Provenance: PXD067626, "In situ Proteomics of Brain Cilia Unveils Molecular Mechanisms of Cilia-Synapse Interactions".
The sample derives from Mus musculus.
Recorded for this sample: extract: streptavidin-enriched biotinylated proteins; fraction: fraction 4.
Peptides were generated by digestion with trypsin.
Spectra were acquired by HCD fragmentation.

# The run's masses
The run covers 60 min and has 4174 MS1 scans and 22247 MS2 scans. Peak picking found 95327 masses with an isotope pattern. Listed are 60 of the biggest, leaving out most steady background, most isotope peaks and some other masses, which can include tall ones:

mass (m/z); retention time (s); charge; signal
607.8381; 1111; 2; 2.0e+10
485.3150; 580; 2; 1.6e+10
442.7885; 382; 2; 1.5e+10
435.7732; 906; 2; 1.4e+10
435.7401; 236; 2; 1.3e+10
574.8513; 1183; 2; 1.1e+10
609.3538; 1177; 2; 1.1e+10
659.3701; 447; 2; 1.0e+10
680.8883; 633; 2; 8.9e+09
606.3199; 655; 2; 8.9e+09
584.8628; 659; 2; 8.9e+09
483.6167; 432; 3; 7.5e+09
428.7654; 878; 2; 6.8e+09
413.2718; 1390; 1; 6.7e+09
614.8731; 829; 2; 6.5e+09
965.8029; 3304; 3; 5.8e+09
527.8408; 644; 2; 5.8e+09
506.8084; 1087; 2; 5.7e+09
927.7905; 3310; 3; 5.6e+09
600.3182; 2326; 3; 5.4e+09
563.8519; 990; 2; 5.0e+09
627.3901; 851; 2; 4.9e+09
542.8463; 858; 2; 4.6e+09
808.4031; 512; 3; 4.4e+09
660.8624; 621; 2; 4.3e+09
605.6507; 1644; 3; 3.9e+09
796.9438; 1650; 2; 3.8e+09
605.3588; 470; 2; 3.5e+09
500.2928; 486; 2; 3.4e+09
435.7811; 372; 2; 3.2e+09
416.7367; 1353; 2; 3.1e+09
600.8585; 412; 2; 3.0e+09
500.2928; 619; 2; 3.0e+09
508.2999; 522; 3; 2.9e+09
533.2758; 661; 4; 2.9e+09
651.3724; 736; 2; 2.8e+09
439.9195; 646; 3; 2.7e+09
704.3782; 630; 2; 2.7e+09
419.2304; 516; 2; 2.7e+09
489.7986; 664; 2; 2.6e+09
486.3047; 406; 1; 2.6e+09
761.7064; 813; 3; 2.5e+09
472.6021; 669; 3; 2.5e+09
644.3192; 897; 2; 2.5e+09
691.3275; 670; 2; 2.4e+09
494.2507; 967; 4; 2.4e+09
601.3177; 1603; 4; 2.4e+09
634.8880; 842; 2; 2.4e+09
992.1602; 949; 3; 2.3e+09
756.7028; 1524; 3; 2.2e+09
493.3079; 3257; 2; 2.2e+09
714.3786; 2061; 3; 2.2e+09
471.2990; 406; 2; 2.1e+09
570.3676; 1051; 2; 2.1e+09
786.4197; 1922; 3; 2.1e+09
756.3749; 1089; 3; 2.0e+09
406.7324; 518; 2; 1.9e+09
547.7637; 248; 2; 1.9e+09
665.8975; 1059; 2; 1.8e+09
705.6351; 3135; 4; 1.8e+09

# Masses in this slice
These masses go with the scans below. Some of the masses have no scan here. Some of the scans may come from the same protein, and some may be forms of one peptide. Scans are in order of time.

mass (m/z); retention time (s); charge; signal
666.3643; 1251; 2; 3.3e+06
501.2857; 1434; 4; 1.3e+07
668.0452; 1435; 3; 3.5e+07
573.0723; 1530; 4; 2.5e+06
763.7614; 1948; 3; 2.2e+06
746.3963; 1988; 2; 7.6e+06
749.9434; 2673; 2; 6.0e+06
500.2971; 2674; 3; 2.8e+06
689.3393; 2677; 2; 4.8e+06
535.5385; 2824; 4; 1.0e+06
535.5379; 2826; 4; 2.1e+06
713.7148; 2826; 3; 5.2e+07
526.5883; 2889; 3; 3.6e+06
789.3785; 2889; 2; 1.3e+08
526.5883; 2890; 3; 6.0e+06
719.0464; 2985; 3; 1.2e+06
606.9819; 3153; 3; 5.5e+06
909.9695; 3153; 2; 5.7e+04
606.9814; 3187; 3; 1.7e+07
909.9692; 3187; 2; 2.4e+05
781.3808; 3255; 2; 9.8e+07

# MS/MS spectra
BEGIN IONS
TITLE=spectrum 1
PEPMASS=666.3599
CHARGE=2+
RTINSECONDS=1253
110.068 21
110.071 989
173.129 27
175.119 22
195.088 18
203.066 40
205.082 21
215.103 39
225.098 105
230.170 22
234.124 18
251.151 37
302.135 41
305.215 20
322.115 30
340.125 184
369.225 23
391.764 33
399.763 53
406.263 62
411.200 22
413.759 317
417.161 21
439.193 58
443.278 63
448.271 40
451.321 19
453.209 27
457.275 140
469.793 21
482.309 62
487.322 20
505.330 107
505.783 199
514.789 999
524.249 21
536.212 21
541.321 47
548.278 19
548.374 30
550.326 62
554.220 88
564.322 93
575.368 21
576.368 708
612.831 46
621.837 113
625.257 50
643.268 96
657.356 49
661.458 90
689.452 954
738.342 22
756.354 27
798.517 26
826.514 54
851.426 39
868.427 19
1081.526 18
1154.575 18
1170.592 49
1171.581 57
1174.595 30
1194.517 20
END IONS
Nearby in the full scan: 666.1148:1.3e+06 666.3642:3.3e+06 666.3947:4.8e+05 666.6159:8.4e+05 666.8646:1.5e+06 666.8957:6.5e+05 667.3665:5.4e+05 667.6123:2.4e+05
Interpreted peaks: 205.08 is y2, 643.27 is y6, 756.35 is y7, 406.26 is b1, 505.33 is b2, 576.37 is b3, 689.45 is b4, 826.51 is b5, 413.76 is b5^2+, 457.28 is b6^2+, 514.79 is b7^2+, 564.32 is b8^2+, 621.84 is b9^2+, 625.26 is y6-18, 738.34 is y7-18, 487.32 is b2-18, 448.27 is b6-18^2+, 505.78 is b7-18^2+, 612.83 is b9-18^2+, 548.37 is a3, 661.46 is a4, 798.52 is a5, 657.36 is precursor-18^2+, 203.07 is int. SD, 215.10 is int. DV, 225.10 is int. HS, 251.15 is int. IH, 302.14 is int. SDV, 322.12 is int. HSD-18, 340.13 is int. HSD, 417.16 is int. SDVD, 439.19 is int. HSDV, 453.21 is int. IHSD, 110.07 is imm H, 305.22 is cleaved tag
Proposed peptides: {"(tmtpro)-TVAIHSDVDA": "99%"}

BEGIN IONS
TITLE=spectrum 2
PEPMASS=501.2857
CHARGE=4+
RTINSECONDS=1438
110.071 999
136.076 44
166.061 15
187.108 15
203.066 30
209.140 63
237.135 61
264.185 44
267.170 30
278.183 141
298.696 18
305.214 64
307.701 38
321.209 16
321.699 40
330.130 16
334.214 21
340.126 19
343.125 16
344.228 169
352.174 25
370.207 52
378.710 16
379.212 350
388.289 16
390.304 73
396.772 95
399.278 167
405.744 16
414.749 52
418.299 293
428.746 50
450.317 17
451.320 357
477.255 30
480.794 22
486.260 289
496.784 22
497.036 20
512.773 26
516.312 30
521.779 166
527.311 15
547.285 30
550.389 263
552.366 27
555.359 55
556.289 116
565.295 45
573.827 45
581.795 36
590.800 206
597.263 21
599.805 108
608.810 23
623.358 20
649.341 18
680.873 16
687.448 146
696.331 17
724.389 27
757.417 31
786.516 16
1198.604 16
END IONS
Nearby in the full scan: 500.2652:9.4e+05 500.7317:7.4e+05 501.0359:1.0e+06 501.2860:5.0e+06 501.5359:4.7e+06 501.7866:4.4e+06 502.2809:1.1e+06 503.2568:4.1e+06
Interpreted peaks: 451.32 is y1, 550.39 is y2, 687.45 is y3, 344.23 is y3^2+, 786.52 is y4, 480.79 is y6^2+, 516.31 is y7^2+, 573.83 is y8^2+, 623.36 is y9^2+, 680.87 is y10^2+, 724.39 is y11^2+, 418.30 is b1, 555.36 is b2, 278.18 is b2^2+, 321.70 is b3^2+, 757.42 is b4, 379.21 is b4^2+, 428.75 is b5^2+, 486.26 is b6^2+, 521.78 is b7^2+, 565.30 is b8^2+, 608.81 is b9^2+, 370.21 is b4-18^2+, 477.26 is b6-18^2+, 512.77 is b7-18^2+, 556.29 is b8-18^2+, 1198.60 is b9-18, 599.81 is b9-18^2+, 649.34 is b10-18^2+, 390.30 is a1, 496.78 is precursor-18^4+, 187.11 is int. SV, 203.07 is int. SD, 209.14 is int. VH-28, 237.14 is int. VH, 330.13 is int. DVD, 340.13 is int. HSD, 110.07 is imm H, 305.21 is cleaved tag, 497.04 is precursor-18^4+ iso1
Proposed peptides: {"(tmtpro)-IHSDVDASSVHVK(tmtpro)": "99%"}

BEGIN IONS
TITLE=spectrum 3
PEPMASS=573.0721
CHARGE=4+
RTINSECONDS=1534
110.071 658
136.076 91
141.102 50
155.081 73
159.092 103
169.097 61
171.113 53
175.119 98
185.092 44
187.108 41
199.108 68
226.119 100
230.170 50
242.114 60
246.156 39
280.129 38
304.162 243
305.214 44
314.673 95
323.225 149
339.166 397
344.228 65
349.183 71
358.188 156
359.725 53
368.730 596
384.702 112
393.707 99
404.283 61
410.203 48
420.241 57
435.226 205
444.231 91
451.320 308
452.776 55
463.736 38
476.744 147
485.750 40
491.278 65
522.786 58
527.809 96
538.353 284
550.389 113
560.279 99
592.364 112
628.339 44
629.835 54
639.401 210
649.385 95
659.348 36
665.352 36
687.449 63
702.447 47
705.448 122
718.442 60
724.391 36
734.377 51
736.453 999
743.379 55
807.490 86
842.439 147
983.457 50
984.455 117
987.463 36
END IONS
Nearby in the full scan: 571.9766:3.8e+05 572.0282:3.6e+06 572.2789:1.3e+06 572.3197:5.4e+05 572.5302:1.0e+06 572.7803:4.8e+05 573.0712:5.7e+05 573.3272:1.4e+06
Interpreted peaks: nothing assigned
Proposed peptides: not identified

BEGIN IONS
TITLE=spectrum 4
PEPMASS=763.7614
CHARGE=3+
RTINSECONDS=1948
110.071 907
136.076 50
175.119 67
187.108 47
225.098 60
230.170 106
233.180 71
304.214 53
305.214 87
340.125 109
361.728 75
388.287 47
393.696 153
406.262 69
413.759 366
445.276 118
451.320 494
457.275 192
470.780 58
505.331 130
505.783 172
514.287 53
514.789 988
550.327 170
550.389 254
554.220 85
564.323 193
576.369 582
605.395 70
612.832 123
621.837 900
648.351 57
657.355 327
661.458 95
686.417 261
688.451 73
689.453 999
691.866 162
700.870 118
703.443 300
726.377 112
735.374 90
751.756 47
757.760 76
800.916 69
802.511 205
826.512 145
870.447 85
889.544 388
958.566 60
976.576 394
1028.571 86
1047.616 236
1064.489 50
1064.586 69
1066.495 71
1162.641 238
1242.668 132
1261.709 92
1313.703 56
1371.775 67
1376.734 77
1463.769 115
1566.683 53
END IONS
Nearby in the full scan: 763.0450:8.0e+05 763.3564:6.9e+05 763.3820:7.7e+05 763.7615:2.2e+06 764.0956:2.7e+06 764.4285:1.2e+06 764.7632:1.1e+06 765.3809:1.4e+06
Compared with scan 1, the neutral mass is about 957.56 Da heavier. The peaks in common include that scan's b3, b4, b5, b5^2+, b6^2+, b7^2+, b8^2+ and b9^2+. Shifted by that mass: that scan's y2 to 1162.64 (y8 here).
Interpreted peaks: 451.32 is y1, 550.39 is y2, 703.44 is y3, 802.51 is y4, 889.54 is y5, 445.28 is y5^2+, 976.58 is y6, 1047.62 is y7, 1162.64 is y8, 1261.71 is y9, 1376.73 is y10, 1463.77 is y11, 800.92 is y12^2+, 406.26 is b1, 505.33 is b2, 576.37 is b3, 689.45 is b4, 826.51 is b5, 413.76 is b5^2+, 457.28 is b6^2+, 1028.57 is b7, 514.79 is b7^2+, 564.32 is b8^2+, 1242.67 is b9, 621.84 is b9^2+, 1313.70 is b10, 657.36 is b10^2+, 700.87 is b11^2+, 870.45 is b14^2+, 686.42 is y3-17, 958.57 is y6-18, 505.78 is b7-18^2+, 612.83 is b9-18^2+, 648.35 is b10-18^2+, 691.87 is b11-18^2+, 661.46 is a4, 757.76 is precursor-18^3+, 187.11 is int. SV, 225.10 is int. HS, 340.13 is int. HSD, 110.07 is imm H, 305.21 is cleaved tag
Proposed peptides: {"(tmtpro)-TVAIHSDVDASSVH(ox)VK(tmtpro)": "90%"}

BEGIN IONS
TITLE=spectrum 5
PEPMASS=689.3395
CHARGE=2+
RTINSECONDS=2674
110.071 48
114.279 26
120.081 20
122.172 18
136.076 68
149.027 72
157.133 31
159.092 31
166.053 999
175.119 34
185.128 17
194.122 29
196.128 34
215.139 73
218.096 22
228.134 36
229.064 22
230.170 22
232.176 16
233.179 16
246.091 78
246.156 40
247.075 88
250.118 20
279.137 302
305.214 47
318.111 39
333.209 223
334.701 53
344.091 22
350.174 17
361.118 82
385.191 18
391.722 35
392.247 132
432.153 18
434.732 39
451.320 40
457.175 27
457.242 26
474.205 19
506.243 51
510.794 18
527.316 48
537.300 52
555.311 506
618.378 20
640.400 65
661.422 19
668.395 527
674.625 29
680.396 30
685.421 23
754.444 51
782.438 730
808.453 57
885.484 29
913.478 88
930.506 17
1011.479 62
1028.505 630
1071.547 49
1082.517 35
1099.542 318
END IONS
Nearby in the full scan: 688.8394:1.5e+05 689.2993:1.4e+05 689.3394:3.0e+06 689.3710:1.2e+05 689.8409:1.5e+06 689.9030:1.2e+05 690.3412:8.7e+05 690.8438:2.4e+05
Interpreted peaks: 166.05 is y1, 279.14 is y2, 350.17 is y3, 392.25 is b1, 555.31 is b2, 668.40 is b3, 782.44 is b4, 913.48 is b5, 1028.51 is b6, 1099.54 is b7, 215.14 is y2-64, 537.30 is b2-18, 1011.48 is b6-17, 1082.52 is b7-17, 527.32 is a2, 640.40 is a3, 754.44 is a4, 885.48 is a5, 1071.55 is a7, 157.13 is int. AI-28, 185.13 is int. AI, 218.10 is int. NM-28, 228.13 is int. LN, 246.09 is int. NM, 247.08 is int. MD, 318.11 is int. MDA, 361.12 is int. NMD, 432.15 is int. NMDA, 474.21 is int. LNMD, 136.08 is imm Y, 305.21 is cleaved tag
Proposed peptides: {"(tmtpro)-SYLNMDAIM(ox)": "99%"}

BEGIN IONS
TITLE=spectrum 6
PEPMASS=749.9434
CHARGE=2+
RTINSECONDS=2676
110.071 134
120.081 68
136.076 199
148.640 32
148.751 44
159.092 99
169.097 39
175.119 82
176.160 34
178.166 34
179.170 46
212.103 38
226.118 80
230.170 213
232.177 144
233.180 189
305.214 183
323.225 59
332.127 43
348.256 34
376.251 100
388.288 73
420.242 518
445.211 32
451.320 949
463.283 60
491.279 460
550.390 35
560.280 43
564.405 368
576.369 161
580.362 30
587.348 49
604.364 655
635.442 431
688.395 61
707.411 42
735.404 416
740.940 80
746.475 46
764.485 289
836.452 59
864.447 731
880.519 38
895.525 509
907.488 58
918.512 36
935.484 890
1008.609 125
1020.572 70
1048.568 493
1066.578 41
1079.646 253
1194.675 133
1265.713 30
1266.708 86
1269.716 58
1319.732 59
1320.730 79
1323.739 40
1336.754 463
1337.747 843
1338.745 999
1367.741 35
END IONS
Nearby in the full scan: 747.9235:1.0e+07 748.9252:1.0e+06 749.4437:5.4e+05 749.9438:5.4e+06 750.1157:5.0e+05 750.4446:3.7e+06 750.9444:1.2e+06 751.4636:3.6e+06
Interpreted peaks: 451.32 is y1, 564.41 is y2, 635.44 is y3, 764.49 is y4, 895.53 is y5, 1008.61 is y6, 1079.65 is y7, 420.24 is b1, 491.28 is b2, 604.36 is b3, 735.40 is b4, 864.45 is b5, 935.48 is b6, 1048.57 is b7, 746.48 is y4-18, 463.28 is a2, 576.37 is a3, 707.41 is a4, 836.45 is a5, 907.49 is a6, 1020.57 is a7, 740.94 is precursor-18^2+, 332.13 is int. MEA, 445.21 is int. AIME, 305.21 is cleaved tag
Proposed peptides: {"(tmtpro)-DAIMEAIK(tmtpro)": "99%"}

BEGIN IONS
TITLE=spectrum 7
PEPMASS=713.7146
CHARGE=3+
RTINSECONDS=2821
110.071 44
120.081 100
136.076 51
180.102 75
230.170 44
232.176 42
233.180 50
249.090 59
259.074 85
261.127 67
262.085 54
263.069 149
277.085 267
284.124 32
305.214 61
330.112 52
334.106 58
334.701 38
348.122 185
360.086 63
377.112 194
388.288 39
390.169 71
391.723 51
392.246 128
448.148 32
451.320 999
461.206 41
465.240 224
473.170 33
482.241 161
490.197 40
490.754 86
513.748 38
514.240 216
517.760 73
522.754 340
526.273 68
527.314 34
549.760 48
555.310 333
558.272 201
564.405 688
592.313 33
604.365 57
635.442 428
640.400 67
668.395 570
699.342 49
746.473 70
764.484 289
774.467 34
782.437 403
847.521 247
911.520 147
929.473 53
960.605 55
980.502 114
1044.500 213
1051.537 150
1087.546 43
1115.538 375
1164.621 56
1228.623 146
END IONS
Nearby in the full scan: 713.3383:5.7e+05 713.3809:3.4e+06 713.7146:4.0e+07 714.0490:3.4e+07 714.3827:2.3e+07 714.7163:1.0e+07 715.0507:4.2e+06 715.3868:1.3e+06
Against scan 5, the neutral mass is about 761.46 Da heavier. Shared peaks include scan 5's b1, b2, b3 and b4.
Interpreted peaks: 451.32 is y1, 564.41 is y2, 635.44 is y3, 764.48 is y4, 911.52 is y5, 392.25 is b1, 555.31 is b2, 668.40 is b3, 782.44 is b4, 929.47 is b5, 1044.50 is b6, 1115.54 is b7, 1228.62 is b8, 746.47 is y4-18, 847.52 is y5-64, 960.61 is y6-64, 980.50 is b6-64, 1051.54 is b7-64, 1164.62 is b8-64, 527.31 is a2, 640.40 is a3, 1087.55 is a7, 249.09 is int. M(ox)E-28, 259.07 is int. M(ox)E-18, 261.13 is int. IM(ox), 262.09 is int. NM(ox), 263.07 is int. M(ox)D, 277.09 is int. M(ox)E, 330.11 is int. M(ox)EA-18, 334.11 is int. M(ox)DA, 348.12 is int. M(ox)EA, 377.11 is int. NM(ox)D, 390.17 is int. IM(ox)E, 448.15 is int. NM(ox)DA, 461.21 is int. AIM(ox)E, 490.20 is int. LNM(ox)D, 136.08 is imm Y, 305.21 is cleaved tag
Proposed peptides: {"(tmtpro)-SYLNM(ox)DAIM(ox)EAIK(tmtpro)": "99%"}

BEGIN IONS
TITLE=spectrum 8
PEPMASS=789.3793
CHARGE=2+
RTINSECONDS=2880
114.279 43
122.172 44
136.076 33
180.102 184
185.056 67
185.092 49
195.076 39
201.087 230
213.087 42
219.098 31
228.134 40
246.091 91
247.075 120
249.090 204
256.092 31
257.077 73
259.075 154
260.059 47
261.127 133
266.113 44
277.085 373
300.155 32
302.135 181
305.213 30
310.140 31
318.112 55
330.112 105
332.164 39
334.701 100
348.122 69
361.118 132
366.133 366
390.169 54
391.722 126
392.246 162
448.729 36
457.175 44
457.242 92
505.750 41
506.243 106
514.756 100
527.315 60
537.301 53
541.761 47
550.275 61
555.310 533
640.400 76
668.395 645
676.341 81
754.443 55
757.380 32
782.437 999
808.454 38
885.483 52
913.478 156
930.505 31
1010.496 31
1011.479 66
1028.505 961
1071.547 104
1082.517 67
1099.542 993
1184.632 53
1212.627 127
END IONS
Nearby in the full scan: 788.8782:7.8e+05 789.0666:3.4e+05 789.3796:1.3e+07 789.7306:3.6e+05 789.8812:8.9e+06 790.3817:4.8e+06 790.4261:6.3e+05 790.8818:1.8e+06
Compared with scan 5, the neutral mass is about 200.08 Da heavier. Recurring here: scan 5's b1, b2, b3, b4, b5, b6 and b7. Shifted by that mass: scan 5's y1 to 366.13 (y3 here).
Interpreted peaks: 219.10 is y2, 366.13 is y3, 392.25 is b1, 555.31 is b2, 668.40 is b3, 782.44 is b4, 913.48 is b5, 1028.51 is b6, 1099.54 is b7, 1212.63 is b8, 201.09 is y2-18, 302.14 is y3-64, 348.12 is y3-18, 537.30 is b2-18, 1010.50 is b6-18, 1011.48 is b6-17, 1082.52 is b7-17, 527.32 is a2, 640.40 is a3, 754.44 is a4, 885.48 is a5, 1071.55 is a7, 1184.63 is a8, 757.38 is precursor-64^2+, 228.13 is int. LN, 246.09 is int. NM, 247.08 is int. MD, 249.09 is int. M(ox)E-28, 259.08 is int. M(ox)E-18, 261.13 is int. IM(ox), 277.09 is int. M(ox)E, 300.16 is int. DAI, 318.11 is int. MDA, 332.16 is int. AIM(ox), 361.12 is int. NMD, 390.17 is int. IM(ox)E, 136.08 is imm Y, 305.21 is cleaved tag
Proposed peptides: {"(tmtpro)-SYLNMDAIM(ox)EA": "99%"}

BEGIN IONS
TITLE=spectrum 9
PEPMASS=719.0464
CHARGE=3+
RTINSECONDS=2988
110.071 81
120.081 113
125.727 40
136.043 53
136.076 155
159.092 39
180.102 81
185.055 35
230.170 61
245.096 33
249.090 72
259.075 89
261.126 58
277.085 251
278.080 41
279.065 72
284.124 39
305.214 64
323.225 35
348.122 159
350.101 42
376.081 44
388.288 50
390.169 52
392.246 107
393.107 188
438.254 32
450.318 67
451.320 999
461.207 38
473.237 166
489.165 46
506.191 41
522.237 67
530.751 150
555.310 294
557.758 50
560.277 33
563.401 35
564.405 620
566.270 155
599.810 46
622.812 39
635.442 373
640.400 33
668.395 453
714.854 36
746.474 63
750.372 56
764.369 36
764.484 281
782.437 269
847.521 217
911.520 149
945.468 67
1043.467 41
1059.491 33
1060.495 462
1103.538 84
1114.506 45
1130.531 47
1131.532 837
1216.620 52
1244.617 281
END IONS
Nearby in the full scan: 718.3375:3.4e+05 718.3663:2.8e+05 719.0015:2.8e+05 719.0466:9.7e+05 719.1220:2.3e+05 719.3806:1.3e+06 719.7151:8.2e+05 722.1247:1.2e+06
Compared with scan 7, this peptide measures about 16.00 Da heavier. Recurring here: scan 7's b2, b3, b4, y1, y2, y3, y4 and y5. Moved by the same mass: that scan's b5 to 945.47, b6 to 1060.50, b7 to 1131.53, b8 to 1244.62.
Interpreted peaks: 451.32 is y1, 564.41 is y2, 635.44 is y3, 764.48 is y4, 911.52 is y5, 392.25 is b1, 555.31 is b2, 668.40 is b3, 782.44 is b4, 945.47 is b5, 1060.50 is b6, 1131.53 is b7, 1244.62 is b8, 746.47 is y4-18, 847.52 is y5-64, 1043.47 is b6-17, 1114.51 is b7-17, 640.40 is a3, 1103.54 is a7, 1216.62 is a8, 249.09 is int. M(ox)E-28, 259.08 is int. M(ox)E-18, 261.13 is int. IM(ox), 277.09 is int. M(ox)E, 278.08 is int. NM(diox), 279.07 is int. M(diox)D, 348.12 is int. M(ox)EA, 350.10 is int. M(diox)DA, 390.17 is int. IM(ox)E, 393.11 is int. NM(diox)D, 461.21 is int. AIM(ox)E, 506.19 is int. LNM(diox)D, 136.08 is imm Y, 305.21 is cleaved tag
Proposed peptides: {"(tmtpro)-SYLNM(diox)DAIM(ox)EAIK(tmtpro)": "90%"}

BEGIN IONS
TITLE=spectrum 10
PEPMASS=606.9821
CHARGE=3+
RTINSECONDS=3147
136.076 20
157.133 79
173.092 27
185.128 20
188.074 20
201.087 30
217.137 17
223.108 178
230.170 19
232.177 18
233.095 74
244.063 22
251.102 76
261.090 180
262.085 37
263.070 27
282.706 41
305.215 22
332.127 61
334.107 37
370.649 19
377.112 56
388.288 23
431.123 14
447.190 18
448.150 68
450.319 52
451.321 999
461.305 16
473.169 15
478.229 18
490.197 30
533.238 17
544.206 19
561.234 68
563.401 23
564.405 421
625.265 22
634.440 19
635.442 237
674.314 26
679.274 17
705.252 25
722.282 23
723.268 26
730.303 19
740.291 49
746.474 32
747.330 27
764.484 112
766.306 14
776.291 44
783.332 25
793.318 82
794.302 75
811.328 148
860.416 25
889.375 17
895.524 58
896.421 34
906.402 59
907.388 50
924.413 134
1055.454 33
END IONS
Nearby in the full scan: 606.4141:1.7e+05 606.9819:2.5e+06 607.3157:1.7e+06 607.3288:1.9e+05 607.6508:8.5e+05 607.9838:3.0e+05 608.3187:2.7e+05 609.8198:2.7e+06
Compared with scan 7, the neutral mass is about 320.20 Da lighter. Shared peaks include scan 7's y1, y2, y3 and y4.
Interpreted peaks: 451.32 is y1, 564.41 is y2, 282.71 is y2^2+, 635.44 is y3, 764.48 is y4, 895.52 is y5, 251.10 is b2, 478.23 is b4, 625.27 is b5, 740.29 is b6, 811.33 is b7, 924.41 is b8, 1055.45 is b9, 746.47 is y4-18, 233.10 is b2-18, 722.28 is b6-18, 723.27 is b6-17, 747.33 is b7-64, 793.32 is b7-18, 794.30 is b7-17, 860.42 is b8-64, 906.40 is b8-18, 907.39 is b8-17, 223.11 is a2, 783.33 is a7, 896.42 is a8, 157.13 is int. AI-28, 173.09 is int. EA-28, 185.13 is int. AI, 201.09 is int. EA, 261.09 is int. ME, 262.09 is int. NM(ox), 263.07 is int. M(ox)D, 332.13 is int. MEA, 334.11 is int. M(ox)DA, 377.11 is int. NM(ox)D, 447.19 is int. M(ox)DAI, 448.15 is int. NM(ox)DA, 490.20 is int. LNM(ox)D, 136.08 is imm Y, 305.22 is cleaved tag
Proposed peptides: {"SYLNM(ox)DAIMEAIK(tmtpro)": "99%"}

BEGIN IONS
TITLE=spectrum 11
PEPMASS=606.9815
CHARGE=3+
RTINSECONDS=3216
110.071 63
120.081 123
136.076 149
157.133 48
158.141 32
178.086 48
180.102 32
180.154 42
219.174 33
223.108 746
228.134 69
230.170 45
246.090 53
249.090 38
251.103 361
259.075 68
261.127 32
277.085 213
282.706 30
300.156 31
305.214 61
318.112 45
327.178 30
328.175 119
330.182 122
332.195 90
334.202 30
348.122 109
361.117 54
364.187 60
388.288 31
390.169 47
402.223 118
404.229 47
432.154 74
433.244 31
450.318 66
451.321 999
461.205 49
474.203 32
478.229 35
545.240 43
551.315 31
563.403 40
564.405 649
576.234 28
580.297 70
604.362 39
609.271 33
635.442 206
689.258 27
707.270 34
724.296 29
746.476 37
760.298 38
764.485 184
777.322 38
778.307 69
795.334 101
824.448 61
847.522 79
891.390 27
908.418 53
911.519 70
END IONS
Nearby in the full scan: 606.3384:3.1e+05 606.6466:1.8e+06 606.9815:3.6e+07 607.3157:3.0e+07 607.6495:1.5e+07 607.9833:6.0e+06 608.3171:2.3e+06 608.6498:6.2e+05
The same precursor as scan 10. A modification may sit on another residue here, which would move the fragments between the two sites. Shared peaks include that scan's b2, b4, y1, y2, y2^2+, y3 and y4.
Interpreted peaks: 451.32 is y1, 564.41 is y2, 282.71 is y2^2+, 635.44 is y3, 764.49 is y4, 911.52 is y5, 251.10 is b2, 364.19 is b3, 478.23 is b4, 609.27 is b5, 724.30 is b6, 795.33 is b7, 908.42 is b8, 746.48 is y4-18, 847.52 is y5-64, 461.21 is b4-17, 707.27 is b6-17, 777.32 is b7-18, 778.31 is b7-17, 891.39 is b8-17, 223.11 is a2, 228.13 is int. LN, 246.09 is int. NM, 249.09 is int. M(ox)E-28, 259.08 is int. M(ox)E-18, 261.13 is int. IM(ox), 277.09 is int. M(ox)E, 300.16 is int. DAI, 318.11 is int. MDA, 348.12 is int. M(ox)EA, 361.12 is int. NMD, 390.17 is int. IM(ox)E, 432.15 is int. NMDA, 474.20 is int. LNMD, 136.08 is imm Y, 305.21 is cleaved tag
Proposed peptides: {"SYLNMDAIM(ox)EAIK(tmtpro)": "99%"}

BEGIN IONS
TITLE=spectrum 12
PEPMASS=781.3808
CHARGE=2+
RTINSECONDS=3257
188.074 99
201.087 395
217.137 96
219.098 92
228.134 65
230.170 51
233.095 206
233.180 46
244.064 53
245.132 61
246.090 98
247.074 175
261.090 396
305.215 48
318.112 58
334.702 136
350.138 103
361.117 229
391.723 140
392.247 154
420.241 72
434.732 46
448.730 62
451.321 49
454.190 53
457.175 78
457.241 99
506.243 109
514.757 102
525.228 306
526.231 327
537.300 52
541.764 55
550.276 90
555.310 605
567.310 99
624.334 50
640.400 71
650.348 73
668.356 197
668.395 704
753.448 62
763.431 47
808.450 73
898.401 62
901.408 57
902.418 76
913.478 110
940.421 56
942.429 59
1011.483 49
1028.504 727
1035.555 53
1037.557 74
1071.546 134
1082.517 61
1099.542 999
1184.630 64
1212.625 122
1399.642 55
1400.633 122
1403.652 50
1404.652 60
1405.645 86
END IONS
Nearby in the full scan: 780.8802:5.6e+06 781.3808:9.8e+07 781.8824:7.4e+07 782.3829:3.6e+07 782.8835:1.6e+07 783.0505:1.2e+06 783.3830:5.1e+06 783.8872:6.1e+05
Compared with scan 8, the neutral mass is about 16.00 Da lighter. The peaks in common include scan 8's b1, b2, b3, b5, b6, b7, b8 and y2. Moved by the same mass: scan 8's y3 to 350.14.
Interpreted peaks: 219.10 is y2, 350.14 is y3, 392.25 is b1, 555.31 is b2, 668.40 is b3, 913.48 is b5, 1028.50 is b6, 1099.54 is b7, 1212.63 is b8, 201.09 is y2-18, 537.30 is b2-18, 1011.48 is b6-17, 1082.52 is b7-17, 640.40 is a3, 1071.55 is a7, 1184.63 is a8, 217.14 is int. IM-28, 228.13 is int. LN, 233.10 is int. ME-28, 245.13 is int. IM, 246.09 is int. NM, 247.07 is int. MD, 261.09 is int. ME, 318.11 is int. MDA, 361.12 is int. NMD, 305.22 is cleaved tag
Proposed peptides: {"(tmtpro)-SYLNMDAIMEA": "99%"}

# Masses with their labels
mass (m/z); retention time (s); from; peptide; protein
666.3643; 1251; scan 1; (tmtpro)-TVAIHSDVDA; Pcca
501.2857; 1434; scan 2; (tmtpro)-IHSDVDASSVHVK(tmtpro); Pcca
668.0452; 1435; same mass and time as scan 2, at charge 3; (tmtpro)-IHSDVDASSVHVK(tmtpro); Pcca
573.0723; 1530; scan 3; not assigned; -
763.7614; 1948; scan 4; (tmtpro)-TVAIHSDVDASSVH(ox)VK(tmtpro); Pcca
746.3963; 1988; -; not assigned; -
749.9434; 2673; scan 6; (tmtpro)-DAIMEAIK(tmtpro); Pcca
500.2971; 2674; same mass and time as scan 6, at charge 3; (tmtpro)-DAIMEAIK(tmtpro); Pcca
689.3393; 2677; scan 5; (tmtpro)-SYLNMDAIM(ox); Pcca
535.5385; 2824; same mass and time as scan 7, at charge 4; (tmtpro)-SYLNM(ox)DAIM(ox)EAIK(tmtpro); Pcca
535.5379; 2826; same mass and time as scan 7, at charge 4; (tmtpro)-SYLNM(ox)DAIM(ox)EAIK(tmtpro); Pcca
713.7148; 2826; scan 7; (tmtpro)-SYLNM(ox)DAIM(ox)EAIK(tmtpro); Pcca
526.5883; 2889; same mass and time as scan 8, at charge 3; (tmtpro)-SYLNMDAIM(ox)EA; Pcca
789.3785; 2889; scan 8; (tmtpro)-SYLNMDAIM(ox)EA; Pcca
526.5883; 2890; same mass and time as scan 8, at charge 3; (tmtpro)-SYLNMDAIM(ox)EA; Pcca
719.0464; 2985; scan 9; (tmtpro)-SYLNM(diox)DAIM(ox)EAIK(tmtpro); Pcca
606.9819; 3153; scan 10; SYLNM(ox)DAIMEAIK(tmtpro); Pcca
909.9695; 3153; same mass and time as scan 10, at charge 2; SYLNM(ox)DAIMEAIK(tmtpro); Pcca
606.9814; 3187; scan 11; SYLNMDAIM(ox)EAIK(tmtpro); Pcca
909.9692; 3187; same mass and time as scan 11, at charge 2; SYLNMDAIM(ox)EAIK(tmtpro); Pcca
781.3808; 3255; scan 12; (tmtpro)-SYLNMDAIMEA; Pcca

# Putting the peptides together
- Scans 1, 2, 4, 5, 6, 7, 8, 9, 10, 11 and 12: 7 peptides of Propionyl-CoA carboxylase alpha chain, mitochondrial (Pcca, Q91ZA3). These scans cover residues 85-100 and 116-128 of its 724 residues.